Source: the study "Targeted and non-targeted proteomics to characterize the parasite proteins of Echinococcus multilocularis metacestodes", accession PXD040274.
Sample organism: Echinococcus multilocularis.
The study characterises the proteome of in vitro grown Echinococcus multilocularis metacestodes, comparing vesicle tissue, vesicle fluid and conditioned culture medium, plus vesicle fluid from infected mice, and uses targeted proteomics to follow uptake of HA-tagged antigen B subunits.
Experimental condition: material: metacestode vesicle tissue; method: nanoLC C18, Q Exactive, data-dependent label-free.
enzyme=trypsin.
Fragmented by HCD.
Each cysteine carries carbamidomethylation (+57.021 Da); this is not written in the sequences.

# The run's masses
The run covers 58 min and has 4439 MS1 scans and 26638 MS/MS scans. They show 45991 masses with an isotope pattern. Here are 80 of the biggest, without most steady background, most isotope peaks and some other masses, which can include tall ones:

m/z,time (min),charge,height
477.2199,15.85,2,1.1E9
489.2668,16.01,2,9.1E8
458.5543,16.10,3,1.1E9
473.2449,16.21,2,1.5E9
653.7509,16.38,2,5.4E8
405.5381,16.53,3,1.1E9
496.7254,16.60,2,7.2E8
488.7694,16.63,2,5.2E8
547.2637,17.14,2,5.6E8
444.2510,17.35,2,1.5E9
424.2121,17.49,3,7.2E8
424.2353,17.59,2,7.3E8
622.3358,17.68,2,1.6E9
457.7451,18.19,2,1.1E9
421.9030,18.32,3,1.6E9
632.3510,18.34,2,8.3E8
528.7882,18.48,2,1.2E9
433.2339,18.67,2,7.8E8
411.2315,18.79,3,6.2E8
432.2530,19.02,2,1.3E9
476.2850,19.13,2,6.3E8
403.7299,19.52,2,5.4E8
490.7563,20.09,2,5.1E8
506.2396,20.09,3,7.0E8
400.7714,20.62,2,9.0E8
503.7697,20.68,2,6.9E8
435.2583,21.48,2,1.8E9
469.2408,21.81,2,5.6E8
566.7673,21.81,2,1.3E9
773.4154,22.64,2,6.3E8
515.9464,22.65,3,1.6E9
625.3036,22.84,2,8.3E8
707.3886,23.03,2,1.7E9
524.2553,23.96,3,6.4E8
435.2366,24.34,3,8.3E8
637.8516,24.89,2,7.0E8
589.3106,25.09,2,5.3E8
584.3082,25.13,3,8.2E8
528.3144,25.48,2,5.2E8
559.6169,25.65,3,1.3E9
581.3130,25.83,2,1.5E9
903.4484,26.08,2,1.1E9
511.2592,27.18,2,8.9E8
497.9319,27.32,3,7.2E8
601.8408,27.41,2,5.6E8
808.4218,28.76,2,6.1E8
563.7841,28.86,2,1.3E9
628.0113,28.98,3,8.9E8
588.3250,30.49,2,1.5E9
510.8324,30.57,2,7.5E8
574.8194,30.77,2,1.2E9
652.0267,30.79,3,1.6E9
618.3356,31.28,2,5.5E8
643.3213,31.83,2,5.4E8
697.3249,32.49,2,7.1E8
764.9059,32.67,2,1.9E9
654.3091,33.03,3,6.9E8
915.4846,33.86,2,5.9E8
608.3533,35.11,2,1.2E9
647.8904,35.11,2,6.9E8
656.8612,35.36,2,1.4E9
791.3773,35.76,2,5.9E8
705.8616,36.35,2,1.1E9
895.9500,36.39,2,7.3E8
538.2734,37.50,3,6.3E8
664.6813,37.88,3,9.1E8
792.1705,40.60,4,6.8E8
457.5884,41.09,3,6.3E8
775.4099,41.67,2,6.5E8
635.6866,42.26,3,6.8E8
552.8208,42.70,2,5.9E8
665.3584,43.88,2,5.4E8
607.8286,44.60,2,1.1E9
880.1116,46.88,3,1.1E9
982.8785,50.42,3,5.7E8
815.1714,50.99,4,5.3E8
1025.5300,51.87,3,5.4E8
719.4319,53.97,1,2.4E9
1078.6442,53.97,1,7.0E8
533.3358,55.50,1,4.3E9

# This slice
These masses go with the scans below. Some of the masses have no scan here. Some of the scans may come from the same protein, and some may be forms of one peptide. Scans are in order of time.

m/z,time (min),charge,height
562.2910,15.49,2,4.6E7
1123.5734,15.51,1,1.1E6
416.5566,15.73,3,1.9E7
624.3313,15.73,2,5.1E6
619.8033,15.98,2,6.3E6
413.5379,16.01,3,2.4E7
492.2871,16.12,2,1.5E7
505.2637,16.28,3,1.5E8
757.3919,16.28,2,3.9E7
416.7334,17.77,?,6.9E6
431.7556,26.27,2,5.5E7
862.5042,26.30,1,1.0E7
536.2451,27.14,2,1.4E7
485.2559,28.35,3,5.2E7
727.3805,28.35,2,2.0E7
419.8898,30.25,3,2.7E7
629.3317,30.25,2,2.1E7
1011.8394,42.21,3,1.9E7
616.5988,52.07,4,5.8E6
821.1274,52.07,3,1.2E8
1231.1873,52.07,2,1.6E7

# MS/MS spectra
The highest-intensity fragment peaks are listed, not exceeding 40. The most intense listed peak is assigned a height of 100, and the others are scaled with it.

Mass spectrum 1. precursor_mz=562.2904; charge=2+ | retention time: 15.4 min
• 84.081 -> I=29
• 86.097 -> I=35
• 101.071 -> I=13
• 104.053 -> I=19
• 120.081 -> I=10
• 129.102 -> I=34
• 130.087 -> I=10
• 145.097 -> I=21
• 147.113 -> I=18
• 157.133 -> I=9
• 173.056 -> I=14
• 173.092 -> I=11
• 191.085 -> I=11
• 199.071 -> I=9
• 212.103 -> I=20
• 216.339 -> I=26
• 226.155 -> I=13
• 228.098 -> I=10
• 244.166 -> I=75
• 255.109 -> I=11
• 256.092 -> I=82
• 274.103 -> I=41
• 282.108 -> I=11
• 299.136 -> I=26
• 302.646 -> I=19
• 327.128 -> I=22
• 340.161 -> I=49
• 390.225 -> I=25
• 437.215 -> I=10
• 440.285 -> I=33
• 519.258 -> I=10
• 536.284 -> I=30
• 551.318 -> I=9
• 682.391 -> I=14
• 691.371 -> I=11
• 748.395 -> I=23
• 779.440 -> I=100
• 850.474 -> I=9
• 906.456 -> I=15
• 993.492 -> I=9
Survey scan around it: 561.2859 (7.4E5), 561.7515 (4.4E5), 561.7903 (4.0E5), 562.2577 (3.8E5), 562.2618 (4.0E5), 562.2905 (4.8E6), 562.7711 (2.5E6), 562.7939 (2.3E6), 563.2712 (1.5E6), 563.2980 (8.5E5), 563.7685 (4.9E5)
Shortlist:
* GDTAPNQPVPK: high
Ions assigned: [(84.08, "immonium K-NH3"), (101.07, "immonium Q"), (129.10, "y1-H2O"), (130.09, "y1-NH3"), (145.10, "internal TA-CO"), (147.11, "y1"), (173.06, "b2"), (173.09, "internal TA"), (212.10, "internal PN"), (226.16, "y2-H2O"), (244.17, "y2"), (256.09, "b3-H2O"), (274.10, "b3"), (327.13, "b4-H2O"), (340.16, "internal PNQ"), (390.23, "y7++"), (437.22, "internal PNQP"), (440.29, "y4"), (536.28, "internal PNQPV"), (551.32, "y5-NH3"), (682.39, "y6"), (779.44, "y7"), (850.47, "y8")]

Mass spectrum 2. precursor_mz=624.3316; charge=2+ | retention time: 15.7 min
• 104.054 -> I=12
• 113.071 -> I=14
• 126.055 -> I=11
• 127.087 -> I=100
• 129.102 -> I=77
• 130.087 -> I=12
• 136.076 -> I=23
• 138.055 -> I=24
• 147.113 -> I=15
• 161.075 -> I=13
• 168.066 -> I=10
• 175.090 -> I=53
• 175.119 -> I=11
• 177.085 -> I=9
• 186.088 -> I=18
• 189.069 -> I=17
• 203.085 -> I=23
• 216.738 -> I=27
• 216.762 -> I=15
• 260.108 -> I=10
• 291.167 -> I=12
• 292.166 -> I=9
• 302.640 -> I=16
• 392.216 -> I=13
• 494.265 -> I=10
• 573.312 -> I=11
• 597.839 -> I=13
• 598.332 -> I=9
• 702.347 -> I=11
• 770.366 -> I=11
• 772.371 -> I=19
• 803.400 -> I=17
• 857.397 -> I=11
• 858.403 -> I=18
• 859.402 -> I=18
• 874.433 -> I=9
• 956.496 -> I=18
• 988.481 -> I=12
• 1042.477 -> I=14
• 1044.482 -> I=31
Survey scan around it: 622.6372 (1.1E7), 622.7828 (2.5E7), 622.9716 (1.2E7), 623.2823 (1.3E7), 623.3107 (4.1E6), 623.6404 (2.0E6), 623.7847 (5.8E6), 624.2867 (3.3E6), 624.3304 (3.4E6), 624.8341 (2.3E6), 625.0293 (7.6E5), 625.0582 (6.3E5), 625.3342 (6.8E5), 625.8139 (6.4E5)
Shortlist:
* YKNTLHCALK: fairly high
Ions assigned: [(129.10, "y1-H2O"), (130.09, "y1-NH3"), (136.08, "immonium Y"), (147.11, "y1"), (292.17, "b2"), (956.50, "y8"), (988.48, "b8")]
Probable co-eluting peptide: AMGGASGGYTTGSK, 2+, precursor 622.78. Ions: b2 203.09, b3 260.11, y3 291.17, y4 392.22, y8 770.37, y9 857.40, y12 1042.48

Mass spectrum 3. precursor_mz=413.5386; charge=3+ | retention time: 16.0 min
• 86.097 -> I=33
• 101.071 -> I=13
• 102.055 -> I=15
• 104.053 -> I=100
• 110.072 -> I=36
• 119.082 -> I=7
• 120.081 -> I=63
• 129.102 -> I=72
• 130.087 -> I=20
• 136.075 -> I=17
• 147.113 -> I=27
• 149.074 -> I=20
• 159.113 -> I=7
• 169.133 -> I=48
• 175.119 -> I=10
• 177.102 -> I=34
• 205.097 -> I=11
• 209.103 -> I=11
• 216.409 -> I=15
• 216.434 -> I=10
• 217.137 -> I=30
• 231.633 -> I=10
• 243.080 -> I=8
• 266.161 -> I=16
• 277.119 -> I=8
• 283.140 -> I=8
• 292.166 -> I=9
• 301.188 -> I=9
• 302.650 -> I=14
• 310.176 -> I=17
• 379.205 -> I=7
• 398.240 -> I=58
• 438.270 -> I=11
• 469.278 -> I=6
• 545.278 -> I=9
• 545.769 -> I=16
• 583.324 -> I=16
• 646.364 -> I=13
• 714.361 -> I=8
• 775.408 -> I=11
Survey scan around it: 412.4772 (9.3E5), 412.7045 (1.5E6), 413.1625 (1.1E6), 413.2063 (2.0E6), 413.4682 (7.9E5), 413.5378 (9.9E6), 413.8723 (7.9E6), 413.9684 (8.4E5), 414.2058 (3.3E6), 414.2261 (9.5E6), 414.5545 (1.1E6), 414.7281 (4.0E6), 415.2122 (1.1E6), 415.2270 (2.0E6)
Shortlist:
* MQGFEAHKYK: high
Ions assigned: [(101.07, "immonium Q"), (102.06, "immonium E"), (104.05, "immonium M"), (110.07, "immonium H"), (120.08, "immonium F"), (129.10, "y1-H2O"), (130.09, "y1-NH3"), (136.08, "immonium Y"), (147.11, "y1"), (177.10, "internal GF-CO"), (205.10, "internal GF"), (209.10, "internal AH"), (243.08, "b2-NH3"), (266.16, "internal HK"), (277.12, "internal FE"), (292.17, "y2-H2O"), (310.18, "y2"), (379.21, "y6-H2O++"), (438.27, "y3"), (545.28, "y9-H2O++"), (545.77, "y9-NH3++"), (646.36, "y5"), (775.41, "y6")]
Probable co-eluting peptide: LMNAPPGK, 2+, precursor 414.23. Ions: y3 301.19, y4 398.24, y5 469.28, y7 714.36

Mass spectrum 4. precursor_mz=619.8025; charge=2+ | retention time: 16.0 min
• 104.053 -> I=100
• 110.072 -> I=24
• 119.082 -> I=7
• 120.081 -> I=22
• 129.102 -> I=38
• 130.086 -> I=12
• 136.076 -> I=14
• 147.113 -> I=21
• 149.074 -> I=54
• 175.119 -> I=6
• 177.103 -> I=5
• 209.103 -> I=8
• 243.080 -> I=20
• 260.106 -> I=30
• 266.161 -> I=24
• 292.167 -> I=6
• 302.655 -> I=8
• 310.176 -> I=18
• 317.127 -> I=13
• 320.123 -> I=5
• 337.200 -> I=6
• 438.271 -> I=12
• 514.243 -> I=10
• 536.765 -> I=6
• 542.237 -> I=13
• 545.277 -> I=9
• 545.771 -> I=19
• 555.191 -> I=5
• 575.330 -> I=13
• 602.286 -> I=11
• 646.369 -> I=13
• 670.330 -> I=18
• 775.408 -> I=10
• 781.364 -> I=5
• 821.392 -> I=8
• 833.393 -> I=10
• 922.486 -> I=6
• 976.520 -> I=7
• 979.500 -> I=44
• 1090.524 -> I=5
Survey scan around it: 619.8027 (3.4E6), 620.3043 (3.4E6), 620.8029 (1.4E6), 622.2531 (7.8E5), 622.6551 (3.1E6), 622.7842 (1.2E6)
The same neutral mass as scan 3, at another charge and at about the same time. The peaks in common include that scan's y1, y2, y3, y5 and y6.
Shortlist:
* MQGFEAHKYK: high
Ions assigned: [(104.05, "immonium M"), (110.07, "immonium H"), (120.08, "immonium F"), (129.10, "y1-H2O"), (130.09, "y1-NH3"), (136.08, "immonium Y"), (147.11, "y1"), (209.10, "internal AH"), (243.08, "b2-NH3"), (260.11, "b2"), (266.16, "internal HK"), (292.17, "y2-H2O"), (310.18, "y2"), (317.13, "b3"), (337.20, "internal AHK"), (438.27, "y3"), (545.28, "y9-H2O++"), (545.77, "y9-NH3++"), (575.33, "y4"), (646.37, "y5"), (775.41, "y6"), (922.49, "y7"), (979.50, "y8"), (1090.52, "y9-NH3")]

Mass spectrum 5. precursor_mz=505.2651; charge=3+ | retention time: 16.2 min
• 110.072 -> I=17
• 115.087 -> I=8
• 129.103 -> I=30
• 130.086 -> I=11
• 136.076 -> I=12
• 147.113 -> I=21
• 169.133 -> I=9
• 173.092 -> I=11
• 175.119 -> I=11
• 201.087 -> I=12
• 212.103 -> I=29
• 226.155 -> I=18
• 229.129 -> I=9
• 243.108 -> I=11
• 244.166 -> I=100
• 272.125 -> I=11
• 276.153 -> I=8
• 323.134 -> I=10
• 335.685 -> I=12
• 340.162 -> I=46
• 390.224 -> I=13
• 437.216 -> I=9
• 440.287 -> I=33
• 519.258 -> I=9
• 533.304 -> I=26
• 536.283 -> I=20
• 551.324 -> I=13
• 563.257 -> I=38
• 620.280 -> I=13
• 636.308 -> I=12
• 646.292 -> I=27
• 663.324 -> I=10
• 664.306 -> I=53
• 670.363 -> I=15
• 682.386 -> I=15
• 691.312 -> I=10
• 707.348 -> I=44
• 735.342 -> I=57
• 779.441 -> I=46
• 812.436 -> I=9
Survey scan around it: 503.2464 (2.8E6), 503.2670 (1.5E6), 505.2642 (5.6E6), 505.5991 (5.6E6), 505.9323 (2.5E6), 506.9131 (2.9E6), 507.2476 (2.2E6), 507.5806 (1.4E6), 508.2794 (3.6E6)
Compared with scan 1, this peptide measures about 390.21 Da heavier. Shared peaks include scan 1's y1, y2, y4, y6, y7 and y7++. Shifted by that mass: that scan's b2 to 563.26 (b5 here), b3 to 664.31 (b6 here).
Shortlist:
* AYRGDTAPNQPVPK: high
Ions assigned: [(129.10, "y1-H2O"), (130.09, "y1-NH3"), (136.08, "immonium Y"), (147.11, "y1"), (173.09, "internal TA"), (212.10, "internal PN"), (226.16, "y2-H2O"), (243.11, "internal NQ"), (244.17, "y2"), (340.16, "internal PNQ"), (390.22, "y7++"), (437.22, "internal PNQP"), (440.29, "y4"), (536.28, "internal PNQPV"), (551.32, "y5-NH3"), (563.26, "b5"), (636.31, "a6"), (646.29, "b6-H2O"), (664.31, "b6"), (682.39, "y6"), (707.35, "a7"), (735.34, "b7"), (779.44, "y7")]

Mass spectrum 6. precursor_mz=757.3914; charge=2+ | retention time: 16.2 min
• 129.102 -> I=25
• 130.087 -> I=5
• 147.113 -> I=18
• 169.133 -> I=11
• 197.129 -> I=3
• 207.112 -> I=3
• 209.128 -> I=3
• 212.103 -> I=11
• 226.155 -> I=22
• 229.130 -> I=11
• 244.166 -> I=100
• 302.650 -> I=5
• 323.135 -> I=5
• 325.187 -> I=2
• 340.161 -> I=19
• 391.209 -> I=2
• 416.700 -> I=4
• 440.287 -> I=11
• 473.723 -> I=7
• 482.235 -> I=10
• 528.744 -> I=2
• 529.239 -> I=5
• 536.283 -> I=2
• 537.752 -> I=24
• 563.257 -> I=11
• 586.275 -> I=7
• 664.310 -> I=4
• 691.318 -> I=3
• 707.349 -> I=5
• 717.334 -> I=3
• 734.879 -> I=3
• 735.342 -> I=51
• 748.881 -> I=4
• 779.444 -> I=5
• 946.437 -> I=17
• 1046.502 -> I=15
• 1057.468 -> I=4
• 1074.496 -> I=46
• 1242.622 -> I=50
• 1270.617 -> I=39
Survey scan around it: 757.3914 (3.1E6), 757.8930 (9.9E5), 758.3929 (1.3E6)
The same neutral mass as scan 5, in a different charge state and at about the same time. The peaks in common include that scan's b5, b6, b7, y1, y2, y4 and y7.
Shortlist:
* AYRGDTAPNQPVPK: high
Ions assigned: [(129.10, "y1-H2O"), (130.09, "y1-NH3"), (147.11, "y1"), (169.13, "internal PV-CO"), (197.13, "internal PV"), (207.11, "a2"), (212.10, "internal PN"), (226.16, "y2-H2O"), (244.17, "y2"), (325.19, "internal QPV"), (340.16, "internal PNQ"), (391.21, "b3"), (416.70, "b8++"), (440.29, "y4"), (473.72, "b9++"), (528.74, "b10-H2O++"), (529.24, "b10-NH3++"), (536.28, "internal PNQPV"), (537.75, "b10++"), (563.26, "b5"), (586.28, "b11++"), (664.31, "b6"), (707.35, "a7"), (717.33, "b7-H2O"), (735.34, "b7"), (748.88, "p-NH3++"), (779.44, "y7"), (946.44, "b9"), (1046.50, "a10"), (1057.47, "b10-NH3"), (1074.50, "b10"), (1242.62, "a12"), (1270.62, "b12")]

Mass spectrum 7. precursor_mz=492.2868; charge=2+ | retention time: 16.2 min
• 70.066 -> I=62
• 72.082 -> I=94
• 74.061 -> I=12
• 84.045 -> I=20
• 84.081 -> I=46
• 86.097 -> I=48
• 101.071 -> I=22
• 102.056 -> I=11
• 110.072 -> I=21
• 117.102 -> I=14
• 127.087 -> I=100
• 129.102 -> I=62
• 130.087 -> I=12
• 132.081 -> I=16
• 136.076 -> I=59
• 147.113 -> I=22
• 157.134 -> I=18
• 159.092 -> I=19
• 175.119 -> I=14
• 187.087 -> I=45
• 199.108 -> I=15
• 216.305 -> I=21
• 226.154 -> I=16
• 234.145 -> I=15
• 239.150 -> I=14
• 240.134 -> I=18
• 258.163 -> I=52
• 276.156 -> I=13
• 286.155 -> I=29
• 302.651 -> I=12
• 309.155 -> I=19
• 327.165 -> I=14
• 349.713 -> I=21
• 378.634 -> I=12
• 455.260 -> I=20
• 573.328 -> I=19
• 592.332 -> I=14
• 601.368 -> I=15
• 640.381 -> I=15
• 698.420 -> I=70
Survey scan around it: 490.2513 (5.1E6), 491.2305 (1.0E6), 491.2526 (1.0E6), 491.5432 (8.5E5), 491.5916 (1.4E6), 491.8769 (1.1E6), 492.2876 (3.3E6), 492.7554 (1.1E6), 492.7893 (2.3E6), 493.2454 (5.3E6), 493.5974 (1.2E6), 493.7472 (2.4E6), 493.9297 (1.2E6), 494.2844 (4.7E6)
Shortlist:
* VWPTQKPK: fairly high
Ions assigned: [(70.07, "immonium P"), (72.08, "immonium V"), (74.06, "immonium T"), (84.05, "immonium Q-NH3"), (84.08, "immonium K-NH3"), (101.07, "immonium Q"), (129.10, "y1-H2O"), (130.09, "y1-NH3"), (147.11, "y1"), (159.09, "immonium W"), (226.15, "y2-H2O"), (258.16, "a2"), (286.16, "b2"), (309.16, "internal PTQ-H2O"), (327.17, "internal PTQ"), (349.71, "y6++"), (455.26, "internal PTQK"), (601.37, "y5"), (698.42, "y6")]

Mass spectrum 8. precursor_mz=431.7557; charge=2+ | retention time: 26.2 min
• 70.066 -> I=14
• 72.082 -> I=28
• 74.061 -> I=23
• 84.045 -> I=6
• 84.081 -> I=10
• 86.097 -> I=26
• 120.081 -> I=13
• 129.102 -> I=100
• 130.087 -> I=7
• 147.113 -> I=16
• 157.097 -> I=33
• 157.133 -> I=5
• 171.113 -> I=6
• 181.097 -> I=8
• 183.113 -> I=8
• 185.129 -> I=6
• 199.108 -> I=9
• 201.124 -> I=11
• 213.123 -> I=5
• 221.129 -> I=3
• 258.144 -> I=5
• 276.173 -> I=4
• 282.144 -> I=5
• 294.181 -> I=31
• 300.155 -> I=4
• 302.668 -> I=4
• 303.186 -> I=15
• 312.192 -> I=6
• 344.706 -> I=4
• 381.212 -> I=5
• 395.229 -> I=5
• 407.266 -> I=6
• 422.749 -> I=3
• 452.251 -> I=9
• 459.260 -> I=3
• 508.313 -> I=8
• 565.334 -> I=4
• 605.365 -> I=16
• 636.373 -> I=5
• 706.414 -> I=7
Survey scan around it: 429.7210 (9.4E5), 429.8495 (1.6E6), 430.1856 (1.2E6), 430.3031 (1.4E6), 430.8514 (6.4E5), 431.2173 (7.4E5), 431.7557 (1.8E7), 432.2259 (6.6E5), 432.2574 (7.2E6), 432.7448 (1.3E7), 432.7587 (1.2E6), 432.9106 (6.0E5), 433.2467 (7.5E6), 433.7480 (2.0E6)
Shortlist:
* GVTPTIFK: high
Ions assigned: [(70.07, "immonium P"), (72.08, "immonium V"), (74.06, "immonium T"), (84.08, "immonium K-NH3"), (86.10, "immonium L/I"), (120.08, "immonium F"), (129.10, "a2"), (130.09, "y1-NH3"), (147.11, "y1"), (157.10, "b2"), (171.11, "internal TP-CO"), (181.10, "internal TP-H2O"), (183.11, "internal VT-H2O"), (199.11, "internal TP"), (201.12, "internal VT"), (258.14, "b3"), (276.17, "y2-H2O"), (294.18, "y2"), (303.19, "y5++"), (312.19, "internal PTI"), (344.71, "y6-H2O++"), (407.27, "y3"), (422.75, "p-H2O++"), (459.26, "internal PTIF"), (508.31, "y4"), (605.37, "y5"), (706.41, "y6")]
Probable co-eluting peptide: EVALASFK, 2+, precursor 432.75. Ions: b3 300.16, y3 381.21, y4 452.25, y5 565.33, y6 636.37

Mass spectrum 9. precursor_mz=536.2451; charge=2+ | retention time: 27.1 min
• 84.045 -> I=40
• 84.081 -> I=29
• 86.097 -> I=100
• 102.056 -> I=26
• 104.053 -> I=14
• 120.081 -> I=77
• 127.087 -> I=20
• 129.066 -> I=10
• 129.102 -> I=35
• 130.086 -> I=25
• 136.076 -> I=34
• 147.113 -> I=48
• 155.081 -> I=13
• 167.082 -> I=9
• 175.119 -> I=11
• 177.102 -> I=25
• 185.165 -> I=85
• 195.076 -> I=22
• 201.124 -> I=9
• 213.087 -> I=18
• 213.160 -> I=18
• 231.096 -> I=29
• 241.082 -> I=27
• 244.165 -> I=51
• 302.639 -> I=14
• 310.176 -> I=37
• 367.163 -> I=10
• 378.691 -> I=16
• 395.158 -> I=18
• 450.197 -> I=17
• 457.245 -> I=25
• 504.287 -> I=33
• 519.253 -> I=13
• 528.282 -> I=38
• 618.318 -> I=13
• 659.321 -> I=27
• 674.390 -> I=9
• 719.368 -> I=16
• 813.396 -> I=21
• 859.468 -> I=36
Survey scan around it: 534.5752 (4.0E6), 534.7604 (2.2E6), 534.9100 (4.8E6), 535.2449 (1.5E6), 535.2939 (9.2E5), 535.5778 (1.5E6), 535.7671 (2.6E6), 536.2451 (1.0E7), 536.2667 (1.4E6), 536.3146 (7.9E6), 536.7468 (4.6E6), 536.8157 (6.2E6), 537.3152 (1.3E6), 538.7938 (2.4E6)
Shortlist:
* EEGPMAFYK: high
Ions assigned: [(84.05, "immonium E-H2O"), (84.08, "immonium K-NH3"), (102.06, "a1"), (104.05, "immonium M"), (120.08, "immonium F"), (127.09, "internal GP-CO"), (129.10, "y1-H2O"), (130.09, "y1-NH3"), (136.08, "immonium Y"), (147.11, "y1"), (155.08, "internal GP"), (231.10, "a2"), (241.08, "b2-H2O"), (310.18, "y2"), (378.69, "y6++"), (395.16, "b4-H2O"), (457.25, "y3"), (528.28, "y4"), (659.32, "y5"), (813.40, "y7")]

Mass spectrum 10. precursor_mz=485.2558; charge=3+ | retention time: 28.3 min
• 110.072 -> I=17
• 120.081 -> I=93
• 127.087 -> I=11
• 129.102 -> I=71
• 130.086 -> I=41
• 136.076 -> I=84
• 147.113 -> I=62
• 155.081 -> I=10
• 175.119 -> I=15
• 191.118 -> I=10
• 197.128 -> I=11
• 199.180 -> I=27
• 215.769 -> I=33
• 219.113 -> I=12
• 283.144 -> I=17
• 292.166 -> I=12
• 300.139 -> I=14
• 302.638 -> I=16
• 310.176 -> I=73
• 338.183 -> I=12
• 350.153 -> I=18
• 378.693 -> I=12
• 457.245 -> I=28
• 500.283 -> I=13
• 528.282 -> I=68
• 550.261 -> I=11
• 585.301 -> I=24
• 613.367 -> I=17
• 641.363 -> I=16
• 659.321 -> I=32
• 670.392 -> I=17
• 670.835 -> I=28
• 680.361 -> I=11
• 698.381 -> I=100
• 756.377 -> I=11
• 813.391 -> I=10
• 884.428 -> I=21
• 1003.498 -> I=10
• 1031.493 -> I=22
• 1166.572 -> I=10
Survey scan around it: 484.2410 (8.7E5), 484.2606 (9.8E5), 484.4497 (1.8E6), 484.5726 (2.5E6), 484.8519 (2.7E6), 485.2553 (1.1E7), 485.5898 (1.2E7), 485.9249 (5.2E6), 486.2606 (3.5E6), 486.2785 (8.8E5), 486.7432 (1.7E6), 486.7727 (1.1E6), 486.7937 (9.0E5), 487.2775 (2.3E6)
Relative to scan 9, the neutral mass is about 382.27 Da heavier. The peaks in common include scan 9's y1, y2, y3, y4, y5, y6++ and y7.
Shortlist:
* ILREEGPMAFYK: high
Ions assigned: [(120.08, "immonium F"), (127.09, "internal GP-CO"), (129.10, "y1-H2O"), (130.09, "y1-NH3"), (136.08, "immonium Y"), (147.11, "y1"), (155.08, "internal GP"), (191.12, "internal AF-CO"), (199.18, "a2"), (219.11, "internal AF"), (292.17, "y2-H2O"), (300.14, "internal PMA"), (310.18, "y2"), (350.15, "internal MAF"), (378.69, "y6++"), (457.25, "y3"), (528.28, "y4"), (613.37, "a5"), (641.36, "b5"), (659.32, "y5"), (670.39, "a6"), (670.84, "y11++"), (698.38, "b6"), (756.38, "y6"), (813.39, "y7")]

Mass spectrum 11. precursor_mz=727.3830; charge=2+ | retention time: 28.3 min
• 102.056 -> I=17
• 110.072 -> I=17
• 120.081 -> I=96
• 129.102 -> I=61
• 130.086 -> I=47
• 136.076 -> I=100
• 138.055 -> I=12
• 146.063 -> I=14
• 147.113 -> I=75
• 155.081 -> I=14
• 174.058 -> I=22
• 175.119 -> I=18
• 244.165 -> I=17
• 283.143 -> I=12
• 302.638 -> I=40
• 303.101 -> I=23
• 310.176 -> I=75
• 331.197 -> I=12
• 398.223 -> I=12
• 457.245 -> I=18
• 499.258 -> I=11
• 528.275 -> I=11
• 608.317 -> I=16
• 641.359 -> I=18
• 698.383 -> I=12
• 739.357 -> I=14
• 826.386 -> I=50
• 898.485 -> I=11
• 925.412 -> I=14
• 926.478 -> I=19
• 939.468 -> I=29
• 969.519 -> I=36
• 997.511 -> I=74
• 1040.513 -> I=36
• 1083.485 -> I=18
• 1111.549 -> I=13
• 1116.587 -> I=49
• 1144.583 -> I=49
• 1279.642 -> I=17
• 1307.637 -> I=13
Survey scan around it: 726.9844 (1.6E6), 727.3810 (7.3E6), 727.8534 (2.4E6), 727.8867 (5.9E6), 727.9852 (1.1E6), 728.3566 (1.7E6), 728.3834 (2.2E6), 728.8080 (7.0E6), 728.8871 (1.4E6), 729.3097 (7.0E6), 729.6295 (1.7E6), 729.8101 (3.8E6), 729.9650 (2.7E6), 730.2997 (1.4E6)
Same neutral mass as scan 10, in a different charge state and at about the same time. Shared peaks include scan 10's b5, b6, y1, y2, y3 and y4.
Shortlist:
* ILREEGPMAFYK: high
Ions assigned: [(102.06, "immonium E"), (120.08, "immonium F"), (129.10, "y1-H2O"), (130.09, "y1-NH3"), (136.08, "immonium Y"), (147.11, "y1"), (155.08, "internal GP"), (310.18, "y2"), (398.22, "b7++"), (457.25, "y3"), (499.26, "b9++"), (528.28, "y4"), (641.36, "b5"), (698.38, "b6"), (739.36, "y6-NH3"), (898.49, "a8"), (925.41, "y8-NH3"), (926.48, "b8"), (969.52, "a9"), (997.51, "b9"), (1116.59, "a10"), (1144.58, "b10"), (1279.64, "a11"), (1307.64, "b11")]
Probable co-eluting peptide: AGAGSATLSMAYAGAR, 2+, precursor 727.86. Ions: y1 175.12, y6 608.32, y8 826.39, y9 939.47, y10 1040.51

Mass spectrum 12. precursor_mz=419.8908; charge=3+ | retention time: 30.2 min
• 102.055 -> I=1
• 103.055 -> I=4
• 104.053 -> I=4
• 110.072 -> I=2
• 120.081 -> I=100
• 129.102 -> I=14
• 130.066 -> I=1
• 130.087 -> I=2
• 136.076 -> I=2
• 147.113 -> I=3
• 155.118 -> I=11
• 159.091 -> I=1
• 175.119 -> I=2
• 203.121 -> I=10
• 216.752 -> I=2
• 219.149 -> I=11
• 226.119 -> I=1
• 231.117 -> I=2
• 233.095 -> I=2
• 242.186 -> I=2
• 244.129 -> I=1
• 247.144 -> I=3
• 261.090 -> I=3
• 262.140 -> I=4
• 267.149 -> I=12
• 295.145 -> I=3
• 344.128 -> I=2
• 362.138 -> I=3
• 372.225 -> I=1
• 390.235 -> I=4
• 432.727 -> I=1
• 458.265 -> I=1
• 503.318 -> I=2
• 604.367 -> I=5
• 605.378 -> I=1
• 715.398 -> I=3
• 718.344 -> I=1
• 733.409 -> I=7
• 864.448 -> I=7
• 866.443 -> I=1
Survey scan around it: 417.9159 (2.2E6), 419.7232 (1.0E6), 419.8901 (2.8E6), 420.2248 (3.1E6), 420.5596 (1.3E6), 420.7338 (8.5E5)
Shortlist:
* FFVMETLKDK: high
Ions assigned: [(102.06, "immonium E"), (104.05, "immonium M"), (120.08, "immonium F"), (129.10, "y1-H2O"), (130.09, "y1-NH3"), (147.11, "y1"), (203.12, "internal VM-CO"), (219.15, "internal FV-CO"), (231.12, "internal VM"), (233.10, "internal ME-CO"), (242.19, "internal LK"), (244.13, "y2-H2O"), (247.14, "internal FV"), (261.09, "internal ME"), (262.14, "y2"), (267.15, "a2"), (295.15, "b2"), (344.13, "internal MET-H2O"), (362.14, "internal MET"), (372.23, "y3-H2O"), (390.24, "y3"), (432.73, "y7++"), (503.32, "y4"), (604.37, "y5"), (715.40, "y6-H2O"), (733.41, "y6"), (864.45, "y7")]

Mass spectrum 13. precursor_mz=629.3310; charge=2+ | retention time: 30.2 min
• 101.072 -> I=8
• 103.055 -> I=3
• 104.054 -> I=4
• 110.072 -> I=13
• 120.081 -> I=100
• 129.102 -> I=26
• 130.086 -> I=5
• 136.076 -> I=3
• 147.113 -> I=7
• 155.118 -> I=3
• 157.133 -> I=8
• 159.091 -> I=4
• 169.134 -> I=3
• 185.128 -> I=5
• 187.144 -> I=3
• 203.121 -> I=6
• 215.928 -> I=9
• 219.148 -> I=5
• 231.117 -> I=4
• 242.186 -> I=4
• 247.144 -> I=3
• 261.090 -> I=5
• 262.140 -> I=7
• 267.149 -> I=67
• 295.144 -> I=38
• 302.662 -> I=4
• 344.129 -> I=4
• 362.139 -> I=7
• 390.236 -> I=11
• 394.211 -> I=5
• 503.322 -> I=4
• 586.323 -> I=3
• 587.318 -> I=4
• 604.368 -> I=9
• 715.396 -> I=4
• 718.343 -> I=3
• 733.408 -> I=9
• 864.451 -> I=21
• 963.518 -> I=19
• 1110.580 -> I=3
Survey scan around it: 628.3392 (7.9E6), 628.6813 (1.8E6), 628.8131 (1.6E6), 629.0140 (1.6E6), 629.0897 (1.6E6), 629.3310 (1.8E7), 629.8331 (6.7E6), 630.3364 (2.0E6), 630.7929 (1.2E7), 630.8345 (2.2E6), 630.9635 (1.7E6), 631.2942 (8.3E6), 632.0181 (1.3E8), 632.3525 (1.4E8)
Same neutral mass as scan 12, in a different charge state and at about the same time. Recurring here: that scan's b2, y1, y2, y3, y4, y5, y6 and y7.
Shortlist:
* FFVMETLKDK: high
Ions assigned: [(104.05, "immonium M"), (120.08, "immonium F"), (129.10, "y1-H2O"), (130.09, "y1-NH3"), (147.11, "y1"), (203.12, "internal VM-CO"), (219.15, "internal FV-CO"), (231.12, "internal VM"), (242.19, "internal LK"), (247.14, "internal FV"), (261.09, "internal ME"), (262.14, "y2"), (267.15, "a2"), (295.14, "b2"), (344.13, "internal MET-H2O"), (362.14, "internal MET"), (390.24, "y3"), (394.21, "b3"), (503.32, "y4"), (604.37, "y5"), (715.40, "y6-H2O"), (733.41, "y6"), (864.45, "y7"), (963.52, "y8"), (1110.58, "y9")]

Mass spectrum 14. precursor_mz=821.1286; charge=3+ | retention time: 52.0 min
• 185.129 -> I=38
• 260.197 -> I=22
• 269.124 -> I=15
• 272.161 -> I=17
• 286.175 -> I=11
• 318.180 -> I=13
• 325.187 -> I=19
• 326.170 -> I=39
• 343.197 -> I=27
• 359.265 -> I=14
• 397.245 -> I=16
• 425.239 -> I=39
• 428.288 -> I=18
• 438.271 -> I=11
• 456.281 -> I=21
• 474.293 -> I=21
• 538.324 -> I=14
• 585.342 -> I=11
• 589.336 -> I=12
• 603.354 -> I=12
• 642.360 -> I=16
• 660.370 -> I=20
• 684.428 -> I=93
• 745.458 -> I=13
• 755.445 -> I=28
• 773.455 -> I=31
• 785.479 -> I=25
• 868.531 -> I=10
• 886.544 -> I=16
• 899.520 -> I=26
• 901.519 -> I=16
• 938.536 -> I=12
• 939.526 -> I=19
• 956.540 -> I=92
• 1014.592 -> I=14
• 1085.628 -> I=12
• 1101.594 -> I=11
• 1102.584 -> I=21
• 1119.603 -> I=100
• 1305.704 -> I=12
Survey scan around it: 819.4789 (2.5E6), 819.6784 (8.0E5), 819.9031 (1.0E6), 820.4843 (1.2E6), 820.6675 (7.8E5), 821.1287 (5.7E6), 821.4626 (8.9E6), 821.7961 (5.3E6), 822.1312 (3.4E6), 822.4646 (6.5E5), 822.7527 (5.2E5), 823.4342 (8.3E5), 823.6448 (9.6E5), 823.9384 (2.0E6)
Shortlist:
* ALTGLFGIIAGAASVYGNTPLDVIK: high
Ions assigned: [(185.13, "b2"), (260.20, "y2"), (272.16, "internal LTG"), (286.18, "b3"), (318.18, "internal GLF"), (325.19, "b4-H2O"), (326.17, "internal PLD"), (343.20, "b4"), (359.27, "y3"), (425.24, "internal PLDV"), (428.29, "a5"), (438.27, "b5-H2O"), (456.28, "b5"), (474.29, "y4"), (538.32, "internal PLDVI"), (585.34, "b6-H2O"), (603.35, "b6"), (642.36, "b7-H2O"), (660.37, "b7"), (684.43, "y6"), (745.46, "a8"), (755.45, "b8-H2O"), (773.46, "b8"), (785.48, "y7"), (868.53, "b9-H2O"), (886.54, "b9"), (899.52, "y8"), (938.54, "y9-H2O"), (956.54, "y9"), (1014.59, "b11"), (1085.63, "b12"), (1101.59, "y10-H2O"), (1102.58, "y10-NH3"), (1119.60, "y10"), (1305.70, "y12")]

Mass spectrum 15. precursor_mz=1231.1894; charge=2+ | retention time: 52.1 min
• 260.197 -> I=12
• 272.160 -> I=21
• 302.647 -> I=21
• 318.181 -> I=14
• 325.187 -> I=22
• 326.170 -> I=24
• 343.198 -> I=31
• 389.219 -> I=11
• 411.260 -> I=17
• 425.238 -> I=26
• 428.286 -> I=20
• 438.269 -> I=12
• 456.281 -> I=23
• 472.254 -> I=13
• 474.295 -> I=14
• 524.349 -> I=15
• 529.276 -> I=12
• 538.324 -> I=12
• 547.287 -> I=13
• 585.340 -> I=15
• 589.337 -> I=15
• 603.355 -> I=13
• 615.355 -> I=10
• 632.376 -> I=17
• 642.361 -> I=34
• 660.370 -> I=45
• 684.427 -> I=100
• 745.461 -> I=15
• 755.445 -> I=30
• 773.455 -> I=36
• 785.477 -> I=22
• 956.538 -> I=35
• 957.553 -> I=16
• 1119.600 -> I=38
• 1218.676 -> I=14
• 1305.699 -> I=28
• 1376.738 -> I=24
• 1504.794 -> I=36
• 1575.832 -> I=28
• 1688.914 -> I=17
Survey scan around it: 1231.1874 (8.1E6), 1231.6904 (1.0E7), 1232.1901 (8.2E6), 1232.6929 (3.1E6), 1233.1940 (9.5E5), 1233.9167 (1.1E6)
Same neutral mass as scan 14, at another charge and at about the same time. Recurring here: scan 14's b8, y2, y4, y6, y7, y9, y10 and y12.
Shortlist:
* ALTGLFGIIAGAASVYGNTPLDVIK: high
Ions assigned: [(260.20, "y2"), (272.16, "internal LTG"), (318.18, "internal GLF"), (325.19, "b4-H2O"), (326.17, "internal PLD"), (343.20, "b4"), (425.24, "internal PLDV"), (428.29, "a5"), (438.27, "b5-H2O"), (456.28, "b5"), (474.30, "y4"), (538.32, "internal PLDVI"), (585.34, "b6-H2O"), (603.36, "b6"), (632.38, "a7"), (642.36, "b7-H2O"), (660.37, "b7"), (684.43, "y6"), (745.46, "a8"), (755.45, "b8-H2O"), (773.46, "b8"), (785.48, "y7"), (956.54, "y9"), (1119.60, "y10"), (1218.68, "y11"), (1305.70, "y12"), (1376.74, "y13"), (1504.79, "y15"), (1575.83, "y16"), (1688.91, "y17")]

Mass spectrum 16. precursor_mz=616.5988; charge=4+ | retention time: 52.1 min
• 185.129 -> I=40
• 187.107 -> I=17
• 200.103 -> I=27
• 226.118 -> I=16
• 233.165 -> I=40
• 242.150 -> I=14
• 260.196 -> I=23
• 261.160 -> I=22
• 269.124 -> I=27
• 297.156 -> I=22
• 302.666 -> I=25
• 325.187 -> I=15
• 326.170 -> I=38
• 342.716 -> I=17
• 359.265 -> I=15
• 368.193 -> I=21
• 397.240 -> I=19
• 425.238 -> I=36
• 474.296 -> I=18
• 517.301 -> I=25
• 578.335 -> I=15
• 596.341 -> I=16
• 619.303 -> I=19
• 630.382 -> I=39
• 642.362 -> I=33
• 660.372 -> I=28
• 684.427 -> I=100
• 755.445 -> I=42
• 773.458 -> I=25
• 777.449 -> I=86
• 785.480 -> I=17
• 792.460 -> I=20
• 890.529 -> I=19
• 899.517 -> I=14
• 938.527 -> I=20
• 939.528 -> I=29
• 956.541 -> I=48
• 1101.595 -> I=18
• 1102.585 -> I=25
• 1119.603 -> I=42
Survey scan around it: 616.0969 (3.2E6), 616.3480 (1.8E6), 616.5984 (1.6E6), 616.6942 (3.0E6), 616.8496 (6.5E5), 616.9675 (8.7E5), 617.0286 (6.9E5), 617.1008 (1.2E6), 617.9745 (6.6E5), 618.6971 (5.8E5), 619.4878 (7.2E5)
Shortlist:
* ALTGLFGIIAGAASVYGNTPLDVIK via the M+2 peak: fairly high
Ions assigned: [(185.13, "b2"), (187.11, "internal SV"), (200.10, "internal AGA"), (233.17, "internal LF-CO"), (242.15, "internal IAG"), (260.20, "y2"), (261.16, "internal LF"), (325.19, "b4-H2O"), (326.17, "internal PLD"), (342.72, "y6++"), (359.27, "y3"), (425.24, "internal PLDV"), (474.30, "y4"), (642.36, "b7-H2O"), (660.37, "b7"), (684.43, "y6"), (755.45, "b8-H2O"), (773.46, "b8"), (785.48, "y7"), (899.52, "y8"), (938.53, "y9-H2O"), (939.53, "y9-H2O 13C"), (956.54, "y9"), (1101.60, "y10-H2O"), (1102.59, "y10-NH3"), (1119.60, "y10")]

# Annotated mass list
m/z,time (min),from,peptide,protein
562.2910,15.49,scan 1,GDTAPNQPVPK,Citrate transport protein (A0A068YA31)
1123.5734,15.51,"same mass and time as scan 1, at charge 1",GDTAPNQPVPK,Citrate transport protein (A0A068YA31)
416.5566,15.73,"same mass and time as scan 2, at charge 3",YKNTLHCALK,Citrate transport protein (A0A068YA31)
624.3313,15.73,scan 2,YKNTLHCALK,Citrate transport protein (A0A068YA31)
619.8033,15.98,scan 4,MQGFEAHKYK,Citrate transport protein (A0A068YA31)
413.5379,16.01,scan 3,MQGFEAHKYK,Citrate transport protein (A0A068YA31)
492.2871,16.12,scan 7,VWPTQKPK,Citrate transport protein (A0A068YA31)
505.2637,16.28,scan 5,AYRGDTAPNQPVPK,Citrate transport protein (A0A068YA31)
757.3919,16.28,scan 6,AYRGDTAPNQPVPK,Citrate transport protein (A0A068YA31)
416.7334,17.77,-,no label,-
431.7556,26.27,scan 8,GVTPTIFK,Citrate transport protein (A0A068YA31)
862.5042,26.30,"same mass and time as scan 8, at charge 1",GVTPTIFK,Citrate transport protein (A0A068YA31)
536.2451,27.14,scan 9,EEGPMAFYK,Citrate transport protein (A0A068YA31)
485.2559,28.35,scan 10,ILREEGPMAFYK,Citrate transport protein (A0A068YA31)
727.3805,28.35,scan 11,ILREEGPMAFYK,Citrate transport protein (A0A068YA31)
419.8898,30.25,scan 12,FFVMETLKDK,Citrate transport protein (A0A068YA31)
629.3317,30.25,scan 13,FFVMETLKDK,Citrate transport protein (A0A068YA31)
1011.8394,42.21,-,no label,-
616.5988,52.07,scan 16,ALTGLFGIIAGAASVYGNTPLDVIK via the M+2 peak,Citrate transport protein (A0A068YA31)
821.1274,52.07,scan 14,ALTGLFGIIAGAASVYGNTPLDVIK,Citrate transport protein (A0A068YA31)
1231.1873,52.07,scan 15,ALTGLFGIIAGAASVYGNTPLDVIK,Citrate transport protein (A0A068YA31)

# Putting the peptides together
- Scans 1, 2, 3, 4, 5, 6, 7, 8, 9, 10, 11, 12, 13, 14, 15 and 16: 10 peptides of Citrate transport protein (EmuJ_000902600, A0A068YA31). These scans cover residues 169-176, 185-194, 197-235, 238-267 and 297-304 of its 305 residues.